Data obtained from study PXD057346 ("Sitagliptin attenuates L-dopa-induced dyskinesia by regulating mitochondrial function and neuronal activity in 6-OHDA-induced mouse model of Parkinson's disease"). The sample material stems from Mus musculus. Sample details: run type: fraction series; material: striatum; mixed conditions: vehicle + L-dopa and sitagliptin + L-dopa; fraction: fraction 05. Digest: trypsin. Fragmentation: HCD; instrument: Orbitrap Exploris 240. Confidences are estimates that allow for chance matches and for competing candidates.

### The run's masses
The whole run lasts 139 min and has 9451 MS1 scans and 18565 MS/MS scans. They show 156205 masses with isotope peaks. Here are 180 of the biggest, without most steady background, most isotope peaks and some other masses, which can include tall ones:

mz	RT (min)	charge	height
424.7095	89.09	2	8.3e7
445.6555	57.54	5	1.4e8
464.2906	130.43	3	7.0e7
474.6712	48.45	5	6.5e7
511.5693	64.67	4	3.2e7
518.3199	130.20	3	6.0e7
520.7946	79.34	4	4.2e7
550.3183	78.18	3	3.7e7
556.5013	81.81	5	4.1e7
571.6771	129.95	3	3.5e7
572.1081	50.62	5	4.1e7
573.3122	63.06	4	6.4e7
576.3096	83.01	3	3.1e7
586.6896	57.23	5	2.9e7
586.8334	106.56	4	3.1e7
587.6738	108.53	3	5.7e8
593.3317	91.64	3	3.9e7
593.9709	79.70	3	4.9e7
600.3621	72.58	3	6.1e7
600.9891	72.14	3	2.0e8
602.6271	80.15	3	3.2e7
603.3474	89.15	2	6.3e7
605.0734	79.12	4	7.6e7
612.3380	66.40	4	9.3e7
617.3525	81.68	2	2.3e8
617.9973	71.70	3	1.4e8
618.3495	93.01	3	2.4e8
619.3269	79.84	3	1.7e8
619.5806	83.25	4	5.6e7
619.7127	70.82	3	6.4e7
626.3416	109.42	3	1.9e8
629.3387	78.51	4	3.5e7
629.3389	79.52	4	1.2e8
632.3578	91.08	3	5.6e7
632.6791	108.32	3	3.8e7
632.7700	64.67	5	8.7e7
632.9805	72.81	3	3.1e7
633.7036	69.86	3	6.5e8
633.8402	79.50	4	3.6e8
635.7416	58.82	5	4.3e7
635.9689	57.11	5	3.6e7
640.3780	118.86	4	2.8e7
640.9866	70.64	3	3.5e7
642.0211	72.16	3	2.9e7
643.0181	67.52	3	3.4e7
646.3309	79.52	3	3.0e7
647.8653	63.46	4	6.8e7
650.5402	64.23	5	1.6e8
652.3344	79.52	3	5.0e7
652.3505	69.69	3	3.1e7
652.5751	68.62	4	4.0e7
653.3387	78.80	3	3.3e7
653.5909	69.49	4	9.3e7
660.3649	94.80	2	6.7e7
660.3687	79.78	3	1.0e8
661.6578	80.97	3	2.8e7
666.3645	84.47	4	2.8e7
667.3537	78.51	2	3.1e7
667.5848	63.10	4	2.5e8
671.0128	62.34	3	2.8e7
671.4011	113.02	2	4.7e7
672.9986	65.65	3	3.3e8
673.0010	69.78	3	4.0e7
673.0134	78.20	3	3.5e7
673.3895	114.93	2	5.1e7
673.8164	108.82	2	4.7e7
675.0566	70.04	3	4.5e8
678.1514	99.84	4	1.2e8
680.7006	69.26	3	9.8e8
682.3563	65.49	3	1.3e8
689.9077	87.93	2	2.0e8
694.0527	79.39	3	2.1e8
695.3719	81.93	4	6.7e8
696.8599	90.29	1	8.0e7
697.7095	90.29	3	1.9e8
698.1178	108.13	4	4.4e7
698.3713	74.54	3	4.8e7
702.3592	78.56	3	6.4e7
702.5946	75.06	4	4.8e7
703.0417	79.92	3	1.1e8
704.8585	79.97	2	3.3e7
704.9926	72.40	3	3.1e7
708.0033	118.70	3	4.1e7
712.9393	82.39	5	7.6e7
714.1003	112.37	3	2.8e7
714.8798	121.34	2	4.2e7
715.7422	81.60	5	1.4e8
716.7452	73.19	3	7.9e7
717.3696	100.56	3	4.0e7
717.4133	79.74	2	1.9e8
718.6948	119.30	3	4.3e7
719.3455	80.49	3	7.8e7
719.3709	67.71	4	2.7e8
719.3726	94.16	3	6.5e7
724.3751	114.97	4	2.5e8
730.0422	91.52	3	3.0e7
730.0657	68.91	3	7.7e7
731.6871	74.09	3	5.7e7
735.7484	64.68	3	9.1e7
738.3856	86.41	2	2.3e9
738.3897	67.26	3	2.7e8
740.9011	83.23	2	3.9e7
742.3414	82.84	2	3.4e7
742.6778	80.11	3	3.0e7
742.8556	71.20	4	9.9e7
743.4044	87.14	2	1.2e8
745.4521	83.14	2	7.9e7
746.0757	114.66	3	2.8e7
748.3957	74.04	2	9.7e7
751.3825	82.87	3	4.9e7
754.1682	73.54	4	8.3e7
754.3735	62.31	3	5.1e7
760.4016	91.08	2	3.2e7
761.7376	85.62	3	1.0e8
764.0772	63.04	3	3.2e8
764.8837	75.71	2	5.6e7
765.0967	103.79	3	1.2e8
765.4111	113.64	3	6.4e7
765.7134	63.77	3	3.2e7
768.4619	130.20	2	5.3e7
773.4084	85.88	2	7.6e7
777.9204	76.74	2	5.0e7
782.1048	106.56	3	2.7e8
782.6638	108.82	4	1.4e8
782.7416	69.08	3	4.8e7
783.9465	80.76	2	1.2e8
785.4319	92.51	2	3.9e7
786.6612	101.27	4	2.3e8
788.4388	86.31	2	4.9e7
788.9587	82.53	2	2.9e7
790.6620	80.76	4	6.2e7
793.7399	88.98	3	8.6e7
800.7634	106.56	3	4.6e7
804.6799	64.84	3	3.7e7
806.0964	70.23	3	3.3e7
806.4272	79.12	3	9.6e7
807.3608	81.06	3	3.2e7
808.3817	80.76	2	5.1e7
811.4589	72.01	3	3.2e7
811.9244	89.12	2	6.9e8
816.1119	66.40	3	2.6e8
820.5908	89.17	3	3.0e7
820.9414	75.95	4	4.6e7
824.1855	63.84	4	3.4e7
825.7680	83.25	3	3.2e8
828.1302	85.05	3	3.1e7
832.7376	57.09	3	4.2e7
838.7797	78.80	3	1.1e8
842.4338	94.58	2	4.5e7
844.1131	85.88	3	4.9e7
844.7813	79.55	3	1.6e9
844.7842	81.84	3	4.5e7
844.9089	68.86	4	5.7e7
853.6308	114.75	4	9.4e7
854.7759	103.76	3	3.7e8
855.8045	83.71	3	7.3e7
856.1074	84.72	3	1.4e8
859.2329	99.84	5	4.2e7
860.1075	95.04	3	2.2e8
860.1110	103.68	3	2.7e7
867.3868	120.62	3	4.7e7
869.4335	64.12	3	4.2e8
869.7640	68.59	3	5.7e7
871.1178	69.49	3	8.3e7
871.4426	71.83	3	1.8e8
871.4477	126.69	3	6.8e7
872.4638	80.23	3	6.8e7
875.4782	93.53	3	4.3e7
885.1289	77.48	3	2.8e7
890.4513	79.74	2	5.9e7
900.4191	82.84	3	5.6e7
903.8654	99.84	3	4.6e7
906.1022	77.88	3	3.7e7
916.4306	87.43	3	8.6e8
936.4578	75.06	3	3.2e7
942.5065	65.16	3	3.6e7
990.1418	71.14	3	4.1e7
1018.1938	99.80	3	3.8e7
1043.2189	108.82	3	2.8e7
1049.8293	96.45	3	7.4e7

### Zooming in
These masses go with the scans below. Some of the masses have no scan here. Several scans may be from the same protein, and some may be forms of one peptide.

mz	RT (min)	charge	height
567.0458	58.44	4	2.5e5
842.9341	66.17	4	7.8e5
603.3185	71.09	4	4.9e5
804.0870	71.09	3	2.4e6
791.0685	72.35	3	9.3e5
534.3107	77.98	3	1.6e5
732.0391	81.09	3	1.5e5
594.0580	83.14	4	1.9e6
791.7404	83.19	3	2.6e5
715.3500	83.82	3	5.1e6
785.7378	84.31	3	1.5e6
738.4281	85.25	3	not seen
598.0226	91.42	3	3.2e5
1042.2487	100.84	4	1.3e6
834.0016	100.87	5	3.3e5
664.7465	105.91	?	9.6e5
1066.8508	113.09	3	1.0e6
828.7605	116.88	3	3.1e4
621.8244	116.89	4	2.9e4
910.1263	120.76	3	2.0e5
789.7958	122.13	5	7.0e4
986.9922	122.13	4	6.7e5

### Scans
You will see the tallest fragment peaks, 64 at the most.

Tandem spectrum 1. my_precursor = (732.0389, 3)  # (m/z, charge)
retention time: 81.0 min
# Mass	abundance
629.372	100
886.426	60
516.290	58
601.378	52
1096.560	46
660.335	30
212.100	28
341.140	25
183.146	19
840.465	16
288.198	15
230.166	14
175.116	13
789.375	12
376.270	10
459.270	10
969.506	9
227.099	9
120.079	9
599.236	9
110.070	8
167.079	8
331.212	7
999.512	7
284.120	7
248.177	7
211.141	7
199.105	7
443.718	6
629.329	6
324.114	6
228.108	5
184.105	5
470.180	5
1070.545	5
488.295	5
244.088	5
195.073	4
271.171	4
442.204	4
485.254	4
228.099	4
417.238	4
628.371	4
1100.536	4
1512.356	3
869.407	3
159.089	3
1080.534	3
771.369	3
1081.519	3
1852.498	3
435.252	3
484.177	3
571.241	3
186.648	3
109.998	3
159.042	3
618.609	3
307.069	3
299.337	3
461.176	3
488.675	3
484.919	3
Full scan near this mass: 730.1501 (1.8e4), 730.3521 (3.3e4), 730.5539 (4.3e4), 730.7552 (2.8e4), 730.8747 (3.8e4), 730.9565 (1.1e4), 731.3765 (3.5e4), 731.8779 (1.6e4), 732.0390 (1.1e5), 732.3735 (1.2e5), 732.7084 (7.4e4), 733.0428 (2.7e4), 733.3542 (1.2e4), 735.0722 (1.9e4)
Assignment: (tmt)-TQGLPNEEPLPEGWEIR [near certain]
Source protein: NEDD4-like E3 ubiquitin-protein ligase WWP1 (Wwp1, Q8BZZ3)
Explained peaks: y_1 at 175.12, y_2 at 288.20, y_3 at 417.24, y_5 at 660.34, y_6 at 789.38, y_7 at 886.43, y_7^2+ at 443.72, y_8 at 999.51, y_9 at 1096.56, b_1 at 331.21, b_2 at 459.27, b_3 at 516.29, b_4 at 629.37, b_6 at 840.47, b_7 at 969.51, y_2-NH3 at 271.17, y_6-H2O at 771.37, y_7-NH3 at 869.41, b_8-H2O at 1080.53, b_8-NH3 at 1081.52, a_3 at 488.30, a_4 at 601.38, internal LP-CO at 183.15, internal PN-CO at 184.11, internal EP-CO at 199.11, internal LP at 211.14, internal PN at 212.10, internal EP at 227.10, internal NE at 244.09, internal PEG at 284.12, internal PNE at 341.14, internal PNEE at 470.18, internal PEGWE at 599.24, imm. W at 159.09, cleaved tag at 230.17

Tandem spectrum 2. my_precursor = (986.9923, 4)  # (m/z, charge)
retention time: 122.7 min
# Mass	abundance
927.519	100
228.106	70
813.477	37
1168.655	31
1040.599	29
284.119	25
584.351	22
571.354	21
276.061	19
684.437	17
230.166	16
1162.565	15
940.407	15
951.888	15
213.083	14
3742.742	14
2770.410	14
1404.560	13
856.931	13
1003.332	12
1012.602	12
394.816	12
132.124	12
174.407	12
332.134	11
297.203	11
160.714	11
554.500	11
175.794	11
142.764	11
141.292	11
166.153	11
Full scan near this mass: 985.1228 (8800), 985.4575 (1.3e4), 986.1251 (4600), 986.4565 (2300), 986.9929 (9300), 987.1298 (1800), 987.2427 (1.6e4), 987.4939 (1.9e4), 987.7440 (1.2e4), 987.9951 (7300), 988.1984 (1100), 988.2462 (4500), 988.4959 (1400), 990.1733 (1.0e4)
Assignment: (tmt)-LLDLENIQIPDAPPPIPK(tmt)EPSNYDFVYDC(cam)N [toss-up]
Source protein: Engulfment and cell motility protein 1 (Elmo1, Q8BPU7), if the peptide is right
Explained peaks: y_13^2+ at 940.41, b_3 at 571.35, b_4 at 684.44, b_5 at 813.48, b_6 at 927.52, b_7 at 1040.60, b_8 at 1168.66, y_2-NH3 at 276.06, a_7 at 1012.60, internal PD at 213.08, internal PDA at 284.12, internal PK(tmt)E at 584.35, cleaved tag at 230.17

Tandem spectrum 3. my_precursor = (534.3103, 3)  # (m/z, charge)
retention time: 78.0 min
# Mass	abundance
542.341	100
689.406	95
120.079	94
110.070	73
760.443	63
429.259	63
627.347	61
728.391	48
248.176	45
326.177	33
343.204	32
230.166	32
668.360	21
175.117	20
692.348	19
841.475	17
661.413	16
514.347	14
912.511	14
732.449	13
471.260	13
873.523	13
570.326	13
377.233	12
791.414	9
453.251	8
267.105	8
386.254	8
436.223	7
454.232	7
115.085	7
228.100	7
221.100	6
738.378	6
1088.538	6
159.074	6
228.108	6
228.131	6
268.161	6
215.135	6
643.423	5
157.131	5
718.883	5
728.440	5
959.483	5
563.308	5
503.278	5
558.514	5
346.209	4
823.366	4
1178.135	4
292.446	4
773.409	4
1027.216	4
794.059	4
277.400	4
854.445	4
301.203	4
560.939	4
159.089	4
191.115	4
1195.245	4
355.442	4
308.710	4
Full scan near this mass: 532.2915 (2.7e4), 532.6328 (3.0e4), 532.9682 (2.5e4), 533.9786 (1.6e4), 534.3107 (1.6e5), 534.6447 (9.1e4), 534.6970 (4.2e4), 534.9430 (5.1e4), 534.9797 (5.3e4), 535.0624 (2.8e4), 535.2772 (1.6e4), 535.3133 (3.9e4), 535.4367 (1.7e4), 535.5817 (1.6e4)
Assignment: (tmt)-AQLFALTGVQPAR [near certain]
Source protein: Ubiquitin carboxyl-terminal hydrolase 14 (Usp14, Q9JMA1)
Explained peaks: y_1 at 175.12, y_3 at 343.20, y_4 at 471.26, y_5 at 570.33, y_6 at 627.35, y_7 at 728.39, y_8 at 841.48, y_9 at 912.51, b_1 at 301.20, b_2 at 429.26, b_3 at 542.34, b_4 at 689.41, b_5 at 760.44, b_6 at 873.52, y_3-NH3 at 326.18, y_4-H2O at 453.25, y_4-NH3 at 454.23, a_3 at 514.35, a_4 at 661.41, a_5 at 732.45, internal TG at 159.07, internal LT at 215.14, internal VQ at 228.13, imm. F at 120.08, cleaved tag at 230.17

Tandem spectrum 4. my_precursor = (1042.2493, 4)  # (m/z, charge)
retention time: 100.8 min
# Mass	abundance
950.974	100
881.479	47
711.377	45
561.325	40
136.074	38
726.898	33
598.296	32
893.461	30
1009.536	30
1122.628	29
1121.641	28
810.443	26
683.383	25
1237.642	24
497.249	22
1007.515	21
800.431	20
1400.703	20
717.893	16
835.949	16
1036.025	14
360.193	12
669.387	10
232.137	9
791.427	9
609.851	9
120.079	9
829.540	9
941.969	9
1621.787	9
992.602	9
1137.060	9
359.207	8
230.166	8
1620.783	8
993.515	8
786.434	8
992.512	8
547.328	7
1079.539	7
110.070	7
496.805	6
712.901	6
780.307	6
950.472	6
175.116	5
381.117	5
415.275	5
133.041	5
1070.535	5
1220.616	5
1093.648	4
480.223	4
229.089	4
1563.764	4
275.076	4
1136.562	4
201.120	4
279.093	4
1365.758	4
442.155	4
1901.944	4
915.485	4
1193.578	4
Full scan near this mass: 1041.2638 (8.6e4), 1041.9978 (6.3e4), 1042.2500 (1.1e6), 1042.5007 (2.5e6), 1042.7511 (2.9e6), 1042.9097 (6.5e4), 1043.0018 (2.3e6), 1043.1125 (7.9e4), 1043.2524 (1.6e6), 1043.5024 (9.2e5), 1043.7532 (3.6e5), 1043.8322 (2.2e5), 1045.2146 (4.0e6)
Assignment: (tmt)-EIK(tmt)YEPFSFADDIGSNNC(cam)GYYDLQAVLTHQGR [near certain]
Source protein: Ubiquitin carboxyl-terminal hydrolase 14 (Usp14, Q9JMA1)
Explained peaks: y_1 at 175.12, y_2 at 232.14, y_3 at 360.19, y_4 at 497.25, y_5 at 598.30, y_6 at 711.38, y_7 at 810.44, y_8 at 881.48, y_9 at 1009.54, y_10 at 1122.63, y_11 at 1237.64, y_12 at 1400.70, y_13 at 1563.76, y_14 at 1620.78, b_1 at 359.21, b_3 at 829.54, b_3^2+ at 415.28, b_4 at 992.60, b_4^2+ at 496.81, b_5 at 1121.64, b_5^2+ at 561.33, b_6^2+ at 609.85, b_7 at 1365.76, b_7^2+ at 683.38, b_8^2+ at 726.90, b_9^2+ at 800.43, b_10^2+ at 835.95, b_11^2+ at 893.46, b_12^2+ at 950.97, b_13^2+ at 1007.52, b_14^2+ at 1036.03, b_15^2+ at 1079.54, b_16^2+ at 1136.56, b_17^2+ at 1193.58, y_4-NH3 at 480.22, y_9-NH3 at 992.51, y_11-NH3 at 1220.62, b_8-H2O^2+ at 717.89, b_9-H2O^2+ at 791.43, b_12-H2O^2+ at 941.97, b_15-H2O^2+ at 1070.54, a_5 at 1093.65, internal NN at 229.09, internal NC(cam) at 275.08, internal YD at 279.09, internal C(cam)GY at 381.12, internal YYD at 442.16, imm. H at 110.07, imm. F at 120.08, imm. C(cam) at 133.04, imm. Y at 136.07, cleaved tag at 230.17, y_9-NH3 13C at 993.52, b_16^2+ 13C at 1137.06, y_14 13C at 1621.79

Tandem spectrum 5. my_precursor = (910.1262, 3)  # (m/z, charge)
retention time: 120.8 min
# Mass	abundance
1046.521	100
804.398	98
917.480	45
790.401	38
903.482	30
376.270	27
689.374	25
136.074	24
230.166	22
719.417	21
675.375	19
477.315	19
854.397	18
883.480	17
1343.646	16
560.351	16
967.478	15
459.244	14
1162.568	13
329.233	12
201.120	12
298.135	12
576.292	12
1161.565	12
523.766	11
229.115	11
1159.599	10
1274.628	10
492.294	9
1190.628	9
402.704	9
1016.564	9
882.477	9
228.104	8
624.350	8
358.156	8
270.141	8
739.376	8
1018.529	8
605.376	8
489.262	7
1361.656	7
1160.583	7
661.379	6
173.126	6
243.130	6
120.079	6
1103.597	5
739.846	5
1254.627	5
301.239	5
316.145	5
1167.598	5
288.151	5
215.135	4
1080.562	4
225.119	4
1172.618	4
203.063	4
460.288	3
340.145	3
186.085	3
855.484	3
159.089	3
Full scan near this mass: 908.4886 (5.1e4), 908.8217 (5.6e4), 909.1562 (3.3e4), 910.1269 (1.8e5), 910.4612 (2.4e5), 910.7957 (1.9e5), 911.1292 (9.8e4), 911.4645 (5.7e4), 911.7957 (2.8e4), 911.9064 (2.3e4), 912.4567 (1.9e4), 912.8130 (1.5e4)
Assignment: (tmt)-VC(cam)SIDLEIDSLSSLLDDM(ox)TK(tmt) [near certain]
Source protein: Zyxin (Zyx, Q62523)
Explained peaks: y_1 at 376.27, y_2 at 477.32, y_3 at 624.35, y_4 at 739.38, y_5 at 854.40, y_6 at 967.48, y_7 at 1080.56, y_8 at 1167.60, y_9 at 1254.63, b_1 at 329.23, b_2 at 489.26, b_3 at 576.29, b_4 at 689.37, b_5 at 804.40, b_6 at 917.48, b_7 at 1046.52, b_8 at 1159.60, b_9 at 1274.63, b_10 at 1361.66, y_2-NH3 at 460.29, y_3-CH4SO at 560.35, y_4-CH4SO at 675.38, y_5-CH4SO at 790.40, y_6-CH4SO at 903.48, y_7-CH4SO at 1016.56, y_8-CH4SO at 1103.60, y_9-CH4SO at 1190.63, b_10-H2O at 1343.65, a_1 at 301.24, a_4 at 661.38, a_7 at 1018.53, internal SI-CO at 173.13, internal SI at 201.12, internal DS at 203.06, internal LE-CO at 215.14, internal LE-H2O at 225.12, internal ID at 229.12, internal LE at 243.13, internal SLS-H2O at 270.14, internal SLS at 288.15, internal SID-H2O at 298.14, internal SID at 316.15, internal DLE-H2O at 340.15, internal DLE at 358.16, cleaved tag at 230.17

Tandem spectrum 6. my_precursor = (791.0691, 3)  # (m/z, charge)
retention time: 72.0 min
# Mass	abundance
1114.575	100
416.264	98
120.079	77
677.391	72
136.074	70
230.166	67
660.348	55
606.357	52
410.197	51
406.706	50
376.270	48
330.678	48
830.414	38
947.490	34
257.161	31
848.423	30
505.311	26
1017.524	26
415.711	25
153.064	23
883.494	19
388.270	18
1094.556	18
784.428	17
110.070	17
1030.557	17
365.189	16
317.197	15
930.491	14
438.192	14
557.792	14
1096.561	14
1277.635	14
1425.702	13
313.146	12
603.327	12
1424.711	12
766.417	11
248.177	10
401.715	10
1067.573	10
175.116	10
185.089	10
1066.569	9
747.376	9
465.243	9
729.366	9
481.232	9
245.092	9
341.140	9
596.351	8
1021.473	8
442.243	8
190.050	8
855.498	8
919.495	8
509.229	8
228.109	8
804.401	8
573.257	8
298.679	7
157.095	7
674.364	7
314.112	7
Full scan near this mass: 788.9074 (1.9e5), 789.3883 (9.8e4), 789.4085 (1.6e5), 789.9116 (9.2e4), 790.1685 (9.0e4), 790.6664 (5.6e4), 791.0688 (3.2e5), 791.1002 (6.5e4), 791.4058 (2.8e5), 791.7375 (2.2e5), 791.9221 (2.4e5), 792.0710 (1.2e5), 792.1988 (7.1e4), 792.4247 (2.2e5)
Assignment: unassigned

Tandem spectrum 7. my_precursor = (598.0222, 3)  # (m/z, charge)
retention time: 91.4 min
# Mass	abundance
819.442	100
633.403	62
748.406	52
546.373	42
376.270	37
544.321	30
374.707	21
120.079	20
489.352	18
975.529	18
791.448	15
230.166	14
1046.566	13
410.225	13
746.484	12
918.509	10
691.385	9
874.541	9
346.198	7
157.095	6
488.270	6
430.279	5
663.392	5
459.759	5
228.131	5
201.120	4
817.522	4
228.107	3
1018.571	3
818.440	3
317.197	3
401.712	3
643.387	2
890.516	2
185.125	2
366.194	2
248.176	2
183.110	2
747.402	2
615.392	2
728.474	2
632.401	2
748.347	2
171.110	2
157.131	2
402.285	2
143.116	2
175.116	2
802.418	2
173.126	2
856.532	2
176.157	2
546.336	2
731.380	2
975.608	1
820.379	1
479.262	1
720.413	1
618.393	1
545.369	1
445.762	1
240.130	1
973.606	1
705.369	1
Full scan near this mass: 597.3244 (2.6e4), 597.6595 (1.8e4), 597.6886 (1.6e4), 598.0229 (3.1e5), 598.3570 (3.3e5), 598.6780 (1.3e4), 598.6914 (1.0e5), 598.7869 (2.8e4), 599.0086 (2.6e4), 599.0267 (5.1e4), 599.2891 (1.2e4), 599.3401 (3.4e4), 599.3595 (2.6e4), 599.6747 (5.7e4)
Assignment: (tmt)-SLNFGAVGALSGIK(tmt) [near certain]
Source protein: Threonine aspartase 1 (Tasp1, Q8R1G1)
Explained peaks: y_1 at 376.27, y_2 at 489.35, y_3 at 546.37, y_4 at 633.40, y_5 at 746.48, y_6 at 817.52, y_7 at 874.54, y_8 at 973.61, b_1 at 317.20, b_2 at 430.28, b_3 at 544.32, b_4 at 691.39, b_5 at 748.41, b_6 at 819.44, b_7 at 918.51, b_8 at 975.53, b_9 at 1046.57, y_4-H2O at 615.39, y_5-H2O at 728.47, y_7-H2O at 856.53, b_5-NH3 at 731.38, b_6-NH3 at 802.42, a_2 at 402.29, a_4 at 663.39, a_5 at 720.41, a_6 at 791.45, a_7 at 890.52, a_9 at 1018.57, internal AV-CO at 143.12, internal VG at 157.10, internal AL-CO at 157.13, internal AV at 171.11, internal LS-CO at 173.13, internal LS-H2O at 183.11, internal AL at 185.13, internal LS at 201.12, internal LN at 228.13, imm. F at 120.08, cleaved tag at 230.17

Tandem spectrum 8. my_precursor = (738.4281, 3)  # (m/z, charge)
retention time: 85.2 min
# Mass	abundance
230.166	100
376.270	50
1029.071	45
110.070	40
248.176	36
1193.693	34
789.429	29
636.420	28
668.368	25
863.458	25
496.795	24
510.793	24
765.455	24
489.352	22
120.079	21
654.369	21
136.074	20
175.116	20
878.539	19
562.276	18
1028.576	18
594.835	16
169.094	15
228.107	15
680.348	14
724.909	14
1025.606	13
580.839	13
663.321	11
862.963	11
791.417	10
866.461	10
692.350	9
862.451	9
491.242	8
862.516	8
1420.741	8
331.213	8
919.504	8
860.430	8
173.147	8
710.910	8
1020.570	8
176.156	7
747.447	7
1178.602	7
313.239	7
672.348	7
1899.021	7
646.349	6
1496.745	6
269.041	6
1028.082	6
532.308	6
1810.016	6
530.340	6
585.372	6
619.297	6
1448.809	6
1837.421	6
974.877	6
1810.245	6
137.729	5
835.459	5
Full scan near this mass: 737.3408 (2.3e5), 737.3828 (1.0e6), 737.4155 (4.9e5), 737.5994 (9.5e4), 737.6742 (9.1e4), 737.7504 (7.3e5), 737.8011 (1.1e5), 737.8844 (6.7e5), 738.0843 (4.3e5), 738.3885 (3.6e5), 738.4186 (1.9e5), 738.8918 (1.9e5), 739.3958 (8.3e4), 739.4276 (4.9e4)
Assignment: (tmt)-TC(cam)ATK(tmt)PAFLEFLK(tmt) [near certain]
Source protein: Rho guanine nucleotide exchange factor 10 (Arhgef10, Q8C033)
Explained peaks: y_1 at 376.27, y_2 at 489.35, y_3 at 636.42, y_4 at 765.46, y_5 at 878.54, y_6 at 1025.61, y_8 at 1193.69, b_1 at 331.21, b_2 at 491.24, b_3 at 562.28, b_4 at 663.32, b_5 at 1020.57, b_5^2+ at 510.79, b_7^2+ at 594.84, b_8^2+ at 668.37, b_9 at 1448.81, b_9^2+ at 724.91, b_10^2+ at 789.43, b_11^2+ at 862.96, b_12^2+ at 919.50, y_4-H2O at 747.45, internal ATK(tmt) at 530.34, imm. F at 120.08, cleaved tag at 230.17

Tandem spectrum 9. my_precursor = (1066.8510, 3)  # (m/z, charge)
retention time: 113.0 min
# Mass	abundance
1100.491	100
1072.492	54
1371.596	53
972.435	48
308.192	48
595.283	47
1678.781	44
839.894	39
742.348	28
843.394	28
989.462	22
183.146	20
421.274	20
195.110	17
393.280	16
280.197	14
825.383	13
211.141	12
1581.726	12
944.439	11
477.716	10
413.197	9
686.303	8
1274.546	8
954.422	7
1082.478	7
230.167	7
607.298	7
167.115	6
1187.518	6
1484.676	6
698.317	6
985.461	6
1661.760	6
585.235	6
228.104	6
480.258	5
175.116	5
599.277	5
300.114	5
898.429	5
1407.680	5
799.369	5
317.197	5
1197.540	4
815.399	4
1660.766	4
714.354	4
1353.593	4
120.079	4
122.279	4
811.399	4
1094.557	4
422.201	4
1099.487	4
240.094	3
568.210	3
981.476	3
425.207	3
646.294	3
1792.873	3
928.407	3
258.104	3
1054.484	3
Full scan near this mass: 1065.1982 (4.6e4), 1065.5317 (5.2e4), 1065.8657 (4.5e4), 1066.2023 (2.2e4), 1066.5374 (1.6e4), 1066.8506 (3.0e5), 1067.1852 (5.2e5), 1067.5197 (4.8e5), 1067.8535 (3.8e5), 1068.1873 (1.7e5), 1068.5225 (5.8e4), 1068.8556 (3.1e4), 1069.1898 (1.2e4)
Assignment: (tmt)-SYDFTEQPPIIPPLPSDSSSLLC(cam)YSR [near certain]
Source protein: Pleckstrin homology domain containing, family A member 5 (Plekha5, E9Q6H8)
Explained peaks: y_1 at 175.12, y_3 at 425.21, y_4 at 585.24, y_5 at 698.32, y_6 at 811.40, y_7 at 898.43, y_8 at 985.46, y_9 at 1072.49, y_10 at 1187.52, y_11 at 1274.55, y_12 at 1371.60, y_12^2+ at 686.30, y_13 at 1484.68, y_14 at 1581.73, y_15 at 1678.78, y_15^2+ at 839.89, b_1 at 317.20, b_2 at 480.26, b_3 at 595.28, b_4 at 742.35, b_5 at 843.39, b_6 at 972.44, b_7 at 1100.49, b_8 at 1197.54, b_10 at 1407.68, y_4-NH3 at 568.21, y_9-H2O at 1054.48, y_12-H2O at 1353.59, y_15-H2O at 1660.77, y_15-NH3 at 1661.76, b_5-H2O at 825.38, b_6-H2O at 954.42, b_7-H2O at 1082.48, a_4 at 714.35, a_5 at 815.40, a_6 at 944.44, internal PP-CO at 167.12, internal PI-CO at 183.15, internal PP at 195.11, internal PI at 211.14, internal EQ-H2O at 240.09, internal EQ at 258.10, internal PSD at 300.11, internal PPI at 308.19, internal LPSD at 413.20, internal PPII at 421.27, internal PPLPSD at 607.30, imm. F at 120.08, cleaved tag at 230.17

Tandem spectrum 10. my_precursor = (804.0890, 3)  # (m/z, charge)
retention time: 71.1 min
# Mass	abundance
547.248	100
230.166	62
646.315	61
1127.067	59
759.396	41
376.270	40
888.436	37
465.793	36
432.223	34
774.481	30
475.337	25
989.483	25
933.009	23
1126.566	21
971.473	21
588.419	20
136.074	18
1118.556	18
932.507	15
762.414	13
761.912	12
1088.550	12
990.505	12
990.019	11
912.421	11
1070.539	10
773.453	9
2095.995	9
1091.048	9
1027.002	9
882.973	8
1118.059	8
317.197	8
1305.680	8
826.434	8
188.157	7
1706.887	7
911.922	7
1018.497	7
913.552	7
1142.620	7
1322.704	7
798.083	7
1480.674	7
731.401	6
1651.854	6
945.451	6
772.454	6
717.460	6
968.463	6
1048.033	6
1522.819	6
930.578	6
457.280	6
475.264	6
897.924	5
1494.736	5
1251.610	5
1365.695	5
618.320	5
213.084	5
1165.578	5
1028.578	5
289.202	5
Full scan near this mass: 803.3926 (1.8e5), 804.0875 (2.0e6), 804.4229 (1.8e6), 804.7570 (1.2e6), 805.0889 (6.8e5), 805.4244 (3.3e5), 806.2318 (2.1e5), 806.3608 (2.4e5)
Assignment: (tmt)-SDDVIETVYNDRGEIVK(tmt) [near certain]
Source protein: Rho guanine nucleotide exchange factor 10 (Arhgef10, Q8C033)
Explained peaks: y_1 at 376.27, y_2 at 475.34, y_3 at 588.42, y_4 at 717.46, y_5 at 774.48, y_6 at 930.58, y_6^2+ at 465.79, y_9 at 1322.70, y_11 at 1522.82, y_11^2+ at 761.91, y_12 at 1651.85, y_12^2+ at 826.43, y_13^2+ at 882.97, y_14^2+ at 932.51, y_15^2+ at 990.02, b_1 at 317.20, b_2 at 432.22, b_3 at 547.25, b_4 at 646.32, b_5 at 759.40, b_6 at 888.44, b_7 at 989.48, b_8 at 1088.55, b_9 at 1251.61, b_11 at 1480.67, b_14^2+ at 911.92, b_15^2+ at 968.46, y_6-NH3 at 913.55, y_6-NH3^2+ at 457.28, y_7-NH3 at 1028.58, y_8-NH3 at 1142.62, y_9-NH3 at 1305.68, b_7-H2O at 971.47, b_8-H2O at 1070.54, a_1 at 289.20, a_4 at 618.32, a_5 at 731.40, precursor-H2O^3+ at 798.08, imm. Y at 136.07, cleaved tag at 230.17, y_11^2+ 13C at 762.41, b_14^2+ 13C at 912.42, y_14^2+ 13C at 933.01

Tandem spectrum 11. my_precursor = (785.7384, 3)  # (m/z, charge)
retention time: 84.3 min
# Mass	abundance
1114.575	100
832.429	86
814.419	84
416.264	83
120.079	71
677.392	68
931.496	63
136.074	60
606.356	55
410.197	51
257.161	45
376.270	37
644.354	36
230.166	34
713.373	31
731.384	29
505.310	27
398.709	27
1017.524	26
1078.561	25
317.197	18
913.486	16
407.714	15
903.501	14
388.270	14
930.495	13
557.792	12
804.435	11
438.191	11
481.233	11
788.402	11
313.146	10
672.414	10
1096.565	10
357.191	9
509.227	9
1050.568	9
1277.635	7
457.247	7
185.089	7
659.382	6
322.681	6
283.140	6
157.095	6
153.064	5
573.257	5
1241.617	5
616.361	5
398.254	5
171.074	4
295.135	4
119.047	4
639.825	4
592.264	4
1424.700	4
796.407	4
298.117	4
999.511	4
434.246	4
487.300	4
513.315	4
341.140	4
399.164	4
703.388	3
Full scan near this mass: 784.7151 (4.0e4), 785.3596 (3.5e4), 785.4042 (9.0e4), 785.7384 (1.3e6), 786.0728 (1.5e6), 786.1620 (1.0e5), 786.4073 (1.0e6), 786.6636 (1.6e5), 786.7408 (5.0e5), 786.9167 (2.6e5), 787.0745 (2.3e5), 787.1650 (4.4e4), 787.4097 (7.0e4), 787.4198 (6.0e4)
Assignment: (tmt)-SVPMSTVFYPSD(-h2o)GVATEK(tmt) [likely]; (tmt)-SVPMSTVFYPS(-h2o)DGVATEK(tmt) [long shot]
Source protein: Transketolase (Tkt, P40142)
Explained peaks for the first candidate: y_1 at 376.27, y_2 at 505.31, y_3 at 606.36, y_4 at 677.39, y_7 at 930.50, y_8 at 1017.52, y_9 at 1114.58, y_9^2+ at 557.79, y_10 at 1277.64, y_11 at 1424.70, b_1 at 317.20, b_2 at 416.26, b_3 at 513.32, b_4 at 644.35, b_5 at 731.38, b_6 at 832.43, b_7 at 931.50, b_8 at 1078.56, b_9 at 1241.62, y_2-H2O at 487.30, y_4-H2O at 659.38, y_8-H2O at 999.51, y_9-H2O at 1096.57, b_2-H2O at 398.25, b_5-H2O at 713.37, b_6-H2O at 814.42, b_7-H2O at 913.49, a_2 at 388.27, a_4 at 616.36, a_5 at 703.39, a_6 at 804.44, a_7 at 903.50, a_8 at 1050.57, internal GV at 157.10, internal PS at 185.09, internal SD(-h2o)GV at 341.14, internal PSD(-h2o)GV at 438.19, internal PSD(-h2o)GVA at 509.23, imm. F at 120.08, imm. Y at 136.07, cleaved tag at 230.17

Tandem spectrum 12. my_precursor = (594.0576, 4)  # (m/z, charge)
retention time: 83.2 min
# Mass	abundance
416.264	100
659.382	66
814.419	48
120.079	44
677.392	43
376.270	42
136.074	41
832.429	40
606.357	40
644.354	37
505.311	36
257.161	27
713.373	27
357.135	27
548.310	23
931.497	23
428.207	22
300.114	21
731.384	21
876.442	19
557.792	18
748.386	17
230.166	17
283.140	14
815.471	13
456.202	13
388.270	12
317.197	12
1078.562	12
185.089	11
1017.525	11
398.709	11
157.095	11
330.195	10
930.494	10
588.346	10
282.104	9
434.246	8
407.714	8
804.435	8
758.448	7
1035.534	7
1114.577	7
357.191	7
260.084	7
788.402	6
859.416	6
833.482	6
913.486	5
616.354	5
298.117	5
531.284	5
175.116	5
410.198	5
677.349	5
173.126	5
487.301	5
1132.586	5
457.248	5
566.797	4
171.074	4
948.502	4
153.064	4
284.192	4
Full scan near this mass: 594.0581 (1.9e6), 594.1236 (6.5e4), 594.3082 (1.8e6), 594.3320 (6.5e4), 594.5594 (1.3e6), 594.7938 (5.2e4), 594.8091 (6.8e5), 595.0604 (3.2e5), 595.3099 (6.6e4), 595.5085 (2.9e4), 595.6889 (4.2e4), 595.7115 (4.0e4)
Assignment: (tmt)-SVPMSTVFYPSDGVATEK(tmt) [near certain]
Source protein: Transketolase (Tkt, P40142)
Explained peaks: y_1 at 376.27, y_2 at 505.31, y_3 at 606.36, y_4 at 677.39, y_6 at 833.48, y_7 at 948.50, y_8 at 1035.53, y_9 at 1132.59, y_9^2+ at 566.80, b_1 at 317.20, b_2 at 416.26, b_4 at 644.35, b_5 at 731.38, b_6 at 832.43, b_7 at 931.50, b_8 at 1078.56, y_2-H2O at 487.30, y_3-H2O at 588.35, y_4-H2O at 659.38, y_4-H2O^2+ at 330.20, y_5-H2O at 758.45, y_6-H2O at 815.47, y_7-H2O at 930.49, y_8-H2O at 1017.53, y_9-H2O at 1114.58, y_9-H2O^2+ at 557.79, b_5-H2O at 713.37, b_6-H2O at 814.42, b_7-H2O at 913.49, a_2 at 388.27, a_6 at 804.44, internal GV at 157.10, internal PS at 185.09, internal SDG at 260.08, internal PSD-H2O at 282.10, internal PSD at 300.11, internal PSDG at 357.14, internal VFY at 410.20, internal PSDGV at 456.20, imm. F at 120.08, imm. Y at 136.07, cleaved tag at 230.17

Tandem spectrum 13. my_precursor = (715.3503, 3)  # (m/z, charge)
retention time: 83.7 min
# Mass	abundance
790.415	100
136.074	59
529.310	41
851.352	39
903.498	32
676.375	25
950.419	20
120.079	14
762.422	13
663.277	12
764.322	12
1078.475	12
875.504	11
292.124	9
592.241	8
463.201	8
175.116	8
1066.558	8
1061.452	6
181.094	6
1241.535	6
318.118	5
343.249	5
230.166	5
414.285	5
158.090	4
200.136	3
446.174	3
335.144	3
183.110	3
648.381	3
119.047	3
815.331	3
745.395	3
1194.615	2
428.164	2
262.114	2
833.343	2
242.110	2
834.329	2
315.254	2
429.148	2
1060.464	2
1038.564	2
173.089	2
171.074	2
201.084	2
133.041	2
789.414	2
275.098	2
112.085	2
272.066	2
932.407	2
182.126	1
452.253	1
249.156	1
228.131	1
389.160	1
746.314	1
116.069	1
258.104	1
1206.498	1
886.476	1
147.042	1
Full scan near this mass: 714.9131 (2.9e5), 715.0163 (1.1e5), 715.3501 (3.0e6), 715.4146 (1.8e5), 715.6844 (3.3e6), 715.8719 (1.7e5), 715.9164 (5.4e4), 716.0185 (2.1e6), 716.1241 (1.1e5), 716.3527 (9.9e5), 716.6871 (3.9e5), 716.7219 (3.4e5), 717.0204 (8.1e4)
Assignment: (tmt)-LADFNIYQVSTAEQC(cam)R [near certain]
Source protein: Bridge-like lipid transfer protein family member 3B (Bltp3b, A2RSJ4)
Explained peaks: y_1 at 175.12, y_2 at 335.14, y_3 at 463.20, y_4 at 592.24, y_5 at 663.28, y_6 at 764.32, y_7 at 851.35, y_8 at 950.42, y_9 at 1078.48, y_10 at 1241.54, b_1 at 343.25, b_2 at 414.29, b_3 at 529.31, b_4 at 676.38, b_5 at 790.42, b_6 at 903.50, b_7 at 1066.56, b_8 at 1194.62, y_1-NH3 at 158.09, y_2-NH3 at 318.12, y_3-NH3 at 446.17, y_6-H2O at 746.31, y_7-H2O at 833.34, y_7-NH3 at 834.33, y_8-H2O at 932.41, y_9-H2O at 1060.46, y_9-NH3 at 1061.45, b_6-NH3 at 886.48, a_1 at 315.25, a_4 at 648.38, a_5 at 762.42, a_6 at 875.50, a_7 at 1038.56, internal TA at 173.09, internal NI-CO at 200.14, internal AE at 201.08, internal NI at 228.13, internal EQ at 258.10, internal FN at 262.11, internal YQ at 292.12, internal STAE at 389.16, imm. R-NH3 at 112.09, imm. F at 120.08, imm. C(cam) at 133.04, imm. Y at 136.07, cleaved tag at 230.17

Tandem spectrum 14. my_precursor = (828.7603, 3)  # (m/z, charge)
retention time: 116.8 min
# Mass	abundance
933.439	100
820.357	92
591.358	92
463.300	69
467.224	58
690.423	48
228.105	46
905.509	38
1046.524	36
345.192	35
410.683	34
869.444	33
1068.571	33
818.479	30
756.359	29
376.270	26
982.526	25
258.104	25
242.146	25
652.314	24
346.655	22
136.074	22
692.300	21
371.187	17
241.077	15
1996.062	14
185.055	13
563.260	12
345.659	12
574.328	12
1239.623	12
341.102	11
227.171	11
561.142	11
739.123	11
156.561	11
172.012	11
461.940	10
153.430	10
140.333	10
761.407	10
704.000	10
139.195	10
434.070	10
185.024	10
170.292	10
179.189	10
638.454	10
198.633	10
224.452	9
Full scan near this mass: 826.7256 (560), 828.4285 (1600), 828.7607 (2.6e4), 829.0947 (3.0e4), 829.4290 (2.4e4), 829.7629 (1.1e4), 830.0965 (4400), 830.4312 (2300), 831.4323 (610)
Assignment: (tmt)-N(deam)M(ox)AEQIIQEIYSQVQSK(tmt) [near certain]
Source protein: Transketolase (Tkt, P40142)
Explained peaks: y_1 at 376.27, y_2 at 463.30, y_3 at 591.36, y_4 at 690.42, y_5 at 818.48, y_6 at 905.51, y_7 at 1068.57, b_1 at 345.19, b_3 at 563.26, b_4 at 692.30, b_5 at 820.36, b_6 at 933.44, b_7 at 1046.52, y_3-NH3 at 574.33, b_5-CH4SO at 756.36, b_6-CH4SO at 869.44, b_7-CH4SO at 982.53, b_9-CH4SO at 1239.62, internal II at 227.17, internal QI at 242.15, internal EQ at 258.10, internal EQI at 371.19, imm. Y at 136.07

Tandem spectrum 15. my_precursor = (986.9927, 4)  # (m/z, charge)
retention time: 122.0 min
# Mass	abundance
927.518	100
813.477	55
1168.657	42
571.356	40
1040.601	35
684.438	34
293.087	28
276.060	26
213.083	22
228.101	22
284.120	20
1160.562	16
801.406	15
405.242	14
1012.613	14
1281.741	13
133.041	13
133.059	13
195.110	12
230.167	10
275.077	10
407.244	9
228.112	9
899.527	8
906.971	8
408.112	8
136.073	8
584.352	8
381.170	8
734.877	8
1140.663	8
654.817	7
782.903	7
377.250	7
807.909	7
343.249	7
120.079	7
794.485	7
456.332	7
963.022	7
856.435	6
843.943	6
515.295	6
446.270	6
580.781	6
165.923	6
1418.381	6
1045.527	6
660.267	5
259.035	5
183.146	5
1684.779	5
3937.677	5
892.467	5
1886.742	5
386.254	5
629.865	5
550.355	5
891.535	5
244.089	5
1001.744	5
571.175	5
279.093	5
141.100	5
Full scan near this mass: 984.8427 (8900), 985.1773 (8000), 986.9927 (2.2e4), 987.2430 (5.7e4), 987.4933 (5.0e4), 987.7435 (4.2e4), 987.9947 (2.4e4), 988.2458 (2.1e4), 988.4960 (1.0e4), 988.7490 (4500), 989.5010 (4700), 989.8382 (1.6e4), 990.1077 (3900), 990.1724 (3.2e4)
Assignment: (tmt)-LLDLENIQIPDAPPPIPK(tmt)EPSNYDFVYDC(cam)N [very likely]
Source protein: Engulfment and cell motility protein 1 (Elmo1, Q8BPU7)
Explained peaks: y_1 at 133.06, y_2 at 293.09, y_3 at 408.11, y_4 at 571.18, b_1 at 343.25, b_2 at 456.33, b_3 at 571.36, b_4 at 684.44, b_5 at 813.48, b_6 at 927.52, b_7 at 1040.60, b_8 at 1168.66, b_9 at 1281.74, y_2-H2O at 275.08, y_2-NH3 at 276.06, a_6 at 899.53, a_7 at 1012.61, a_8 at 1140.66, internal PP at 195.11, internal PD at 213.08, internal EN at 244.09, internal YD at 279.09, internal PDA at 284.12, internal PDAP at 381.17, internal PPPI at 405.24, internal PK(tmt)E at 584.35, internal PIPK(tmt)E at 794.49, internal PPIPK(tmt)E at 891.54, imm. F at 120.08, imm. C(cam) at 133.04, imm. Y at 136.07, cleaved tag at 230.17

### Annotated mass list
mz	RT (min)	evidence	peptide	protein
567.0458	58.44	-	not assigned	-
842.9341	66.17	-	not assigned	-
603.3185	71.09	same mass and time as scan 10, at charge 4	(tmt)-SDDVIETVYNDRGEIVK(tmt)	Arhgef10
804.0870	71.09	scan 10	(tmt)-SDDVIETVYNDRGEIVK(tmt)	Arhgef10
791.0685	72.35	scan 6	not assigned	-
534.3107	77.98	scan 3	(tmt)-AQLFALTGVQPAR	Usp14
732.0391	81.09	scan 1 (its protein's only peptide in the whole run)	(tmt)-TQGLPNEEPLPEGWEIR	Wwp1 (rests on one peptide)
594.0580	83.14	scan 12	(tmt)-SVPMSTVFYPSDGVATEK(tmt)	Tkt
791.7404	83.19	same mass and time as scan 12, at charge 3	(tmt)-SVPMSTVFYPSDGVATEK(tmt)	Tkt
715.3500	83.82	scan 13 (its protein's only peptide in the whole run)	(tmt)-LADFNIYQVSTAEQC(cam)R	Bltp3b (rests on one peptide)
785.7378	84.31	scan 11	(tmt)-SVPMSTVFYPSD(-h2o)GVATEK(tmt) (site uncertain)	Tkt
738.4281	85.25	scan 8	(tmt)-TC(cam)ATK(tmt)PAFLEFLK(tmt)	Arhgef10
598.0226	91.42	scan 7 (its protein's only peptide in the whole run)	(tmt)-SLNFGAVGALSGIK(tmt)	Tasp1 (rests on one peptide)
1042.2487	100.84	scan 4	(tmt)-EIK(tmt)YEPFSFADDIGSNNC(cam)GYYDLQAVLTHQGR	Usp14
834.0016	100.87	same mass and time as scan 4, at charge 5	(tmt)-EIK(tmt)YEPFSFADDIGSNNC(cam)GYYDLQAVLTHQGR	Usp14
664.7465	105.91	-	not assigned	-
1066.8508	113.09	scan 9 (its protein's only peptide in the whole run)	(tmt)-SYDFTEQPPIIPPLPSDSSSLLC(cam)YSR	Plekha5 (rests on one peptide)
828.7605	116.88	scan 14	(tmt)-N(deam)M(ox)AEQIIQEIYSQVQSK(tmt)	Tkt
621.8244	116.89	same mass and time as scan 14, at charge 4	(tmt)-N(deam)M(ox)AEQIIQEIYSQVQSK(tmt)	Tkt
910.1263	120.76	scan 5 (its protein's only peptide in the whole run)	(tmt)-VC(cam)SIDLEIDSLSSLLDDM(ox)TK(tmt)	Zyx (rests on one peptide)
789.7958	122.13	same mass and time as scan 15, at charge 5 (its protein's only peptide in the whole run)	(tmt)-LLDLENIQIPDAPPPIPK(tmt)EPSNYDFVYDC(cam)N	Elmo1 (rests on one peptide)
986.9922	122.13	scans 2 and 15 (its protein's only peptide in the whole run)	(tmt)-LLDLENIQIPDAPPPIPK(tmt)EPSNYDFVYDC(cam)N	Elmo1 (rests on one peptide)

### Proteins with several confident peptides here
- Scans 3 and 4: 2 peptides of Ubiquitin carboxyl-terminal hydrolase 14 (Usp14, Q9JMA1). These scans cover residues 31-43 and 397-428 of its 493 residues.
- Scans 8 and 10: 2 peptides of Rho guanine nucleotide exchange factor 10 (Arhgef10, Q8C033). These scans cover residues 508-520 and 620-636 of its 1345 residues.
- Scans 11, 12 and 14: 2 peptides of Transketolase (Tkt, P40142). These scans cover residues 265-281 and 439-456 of its 623 residues.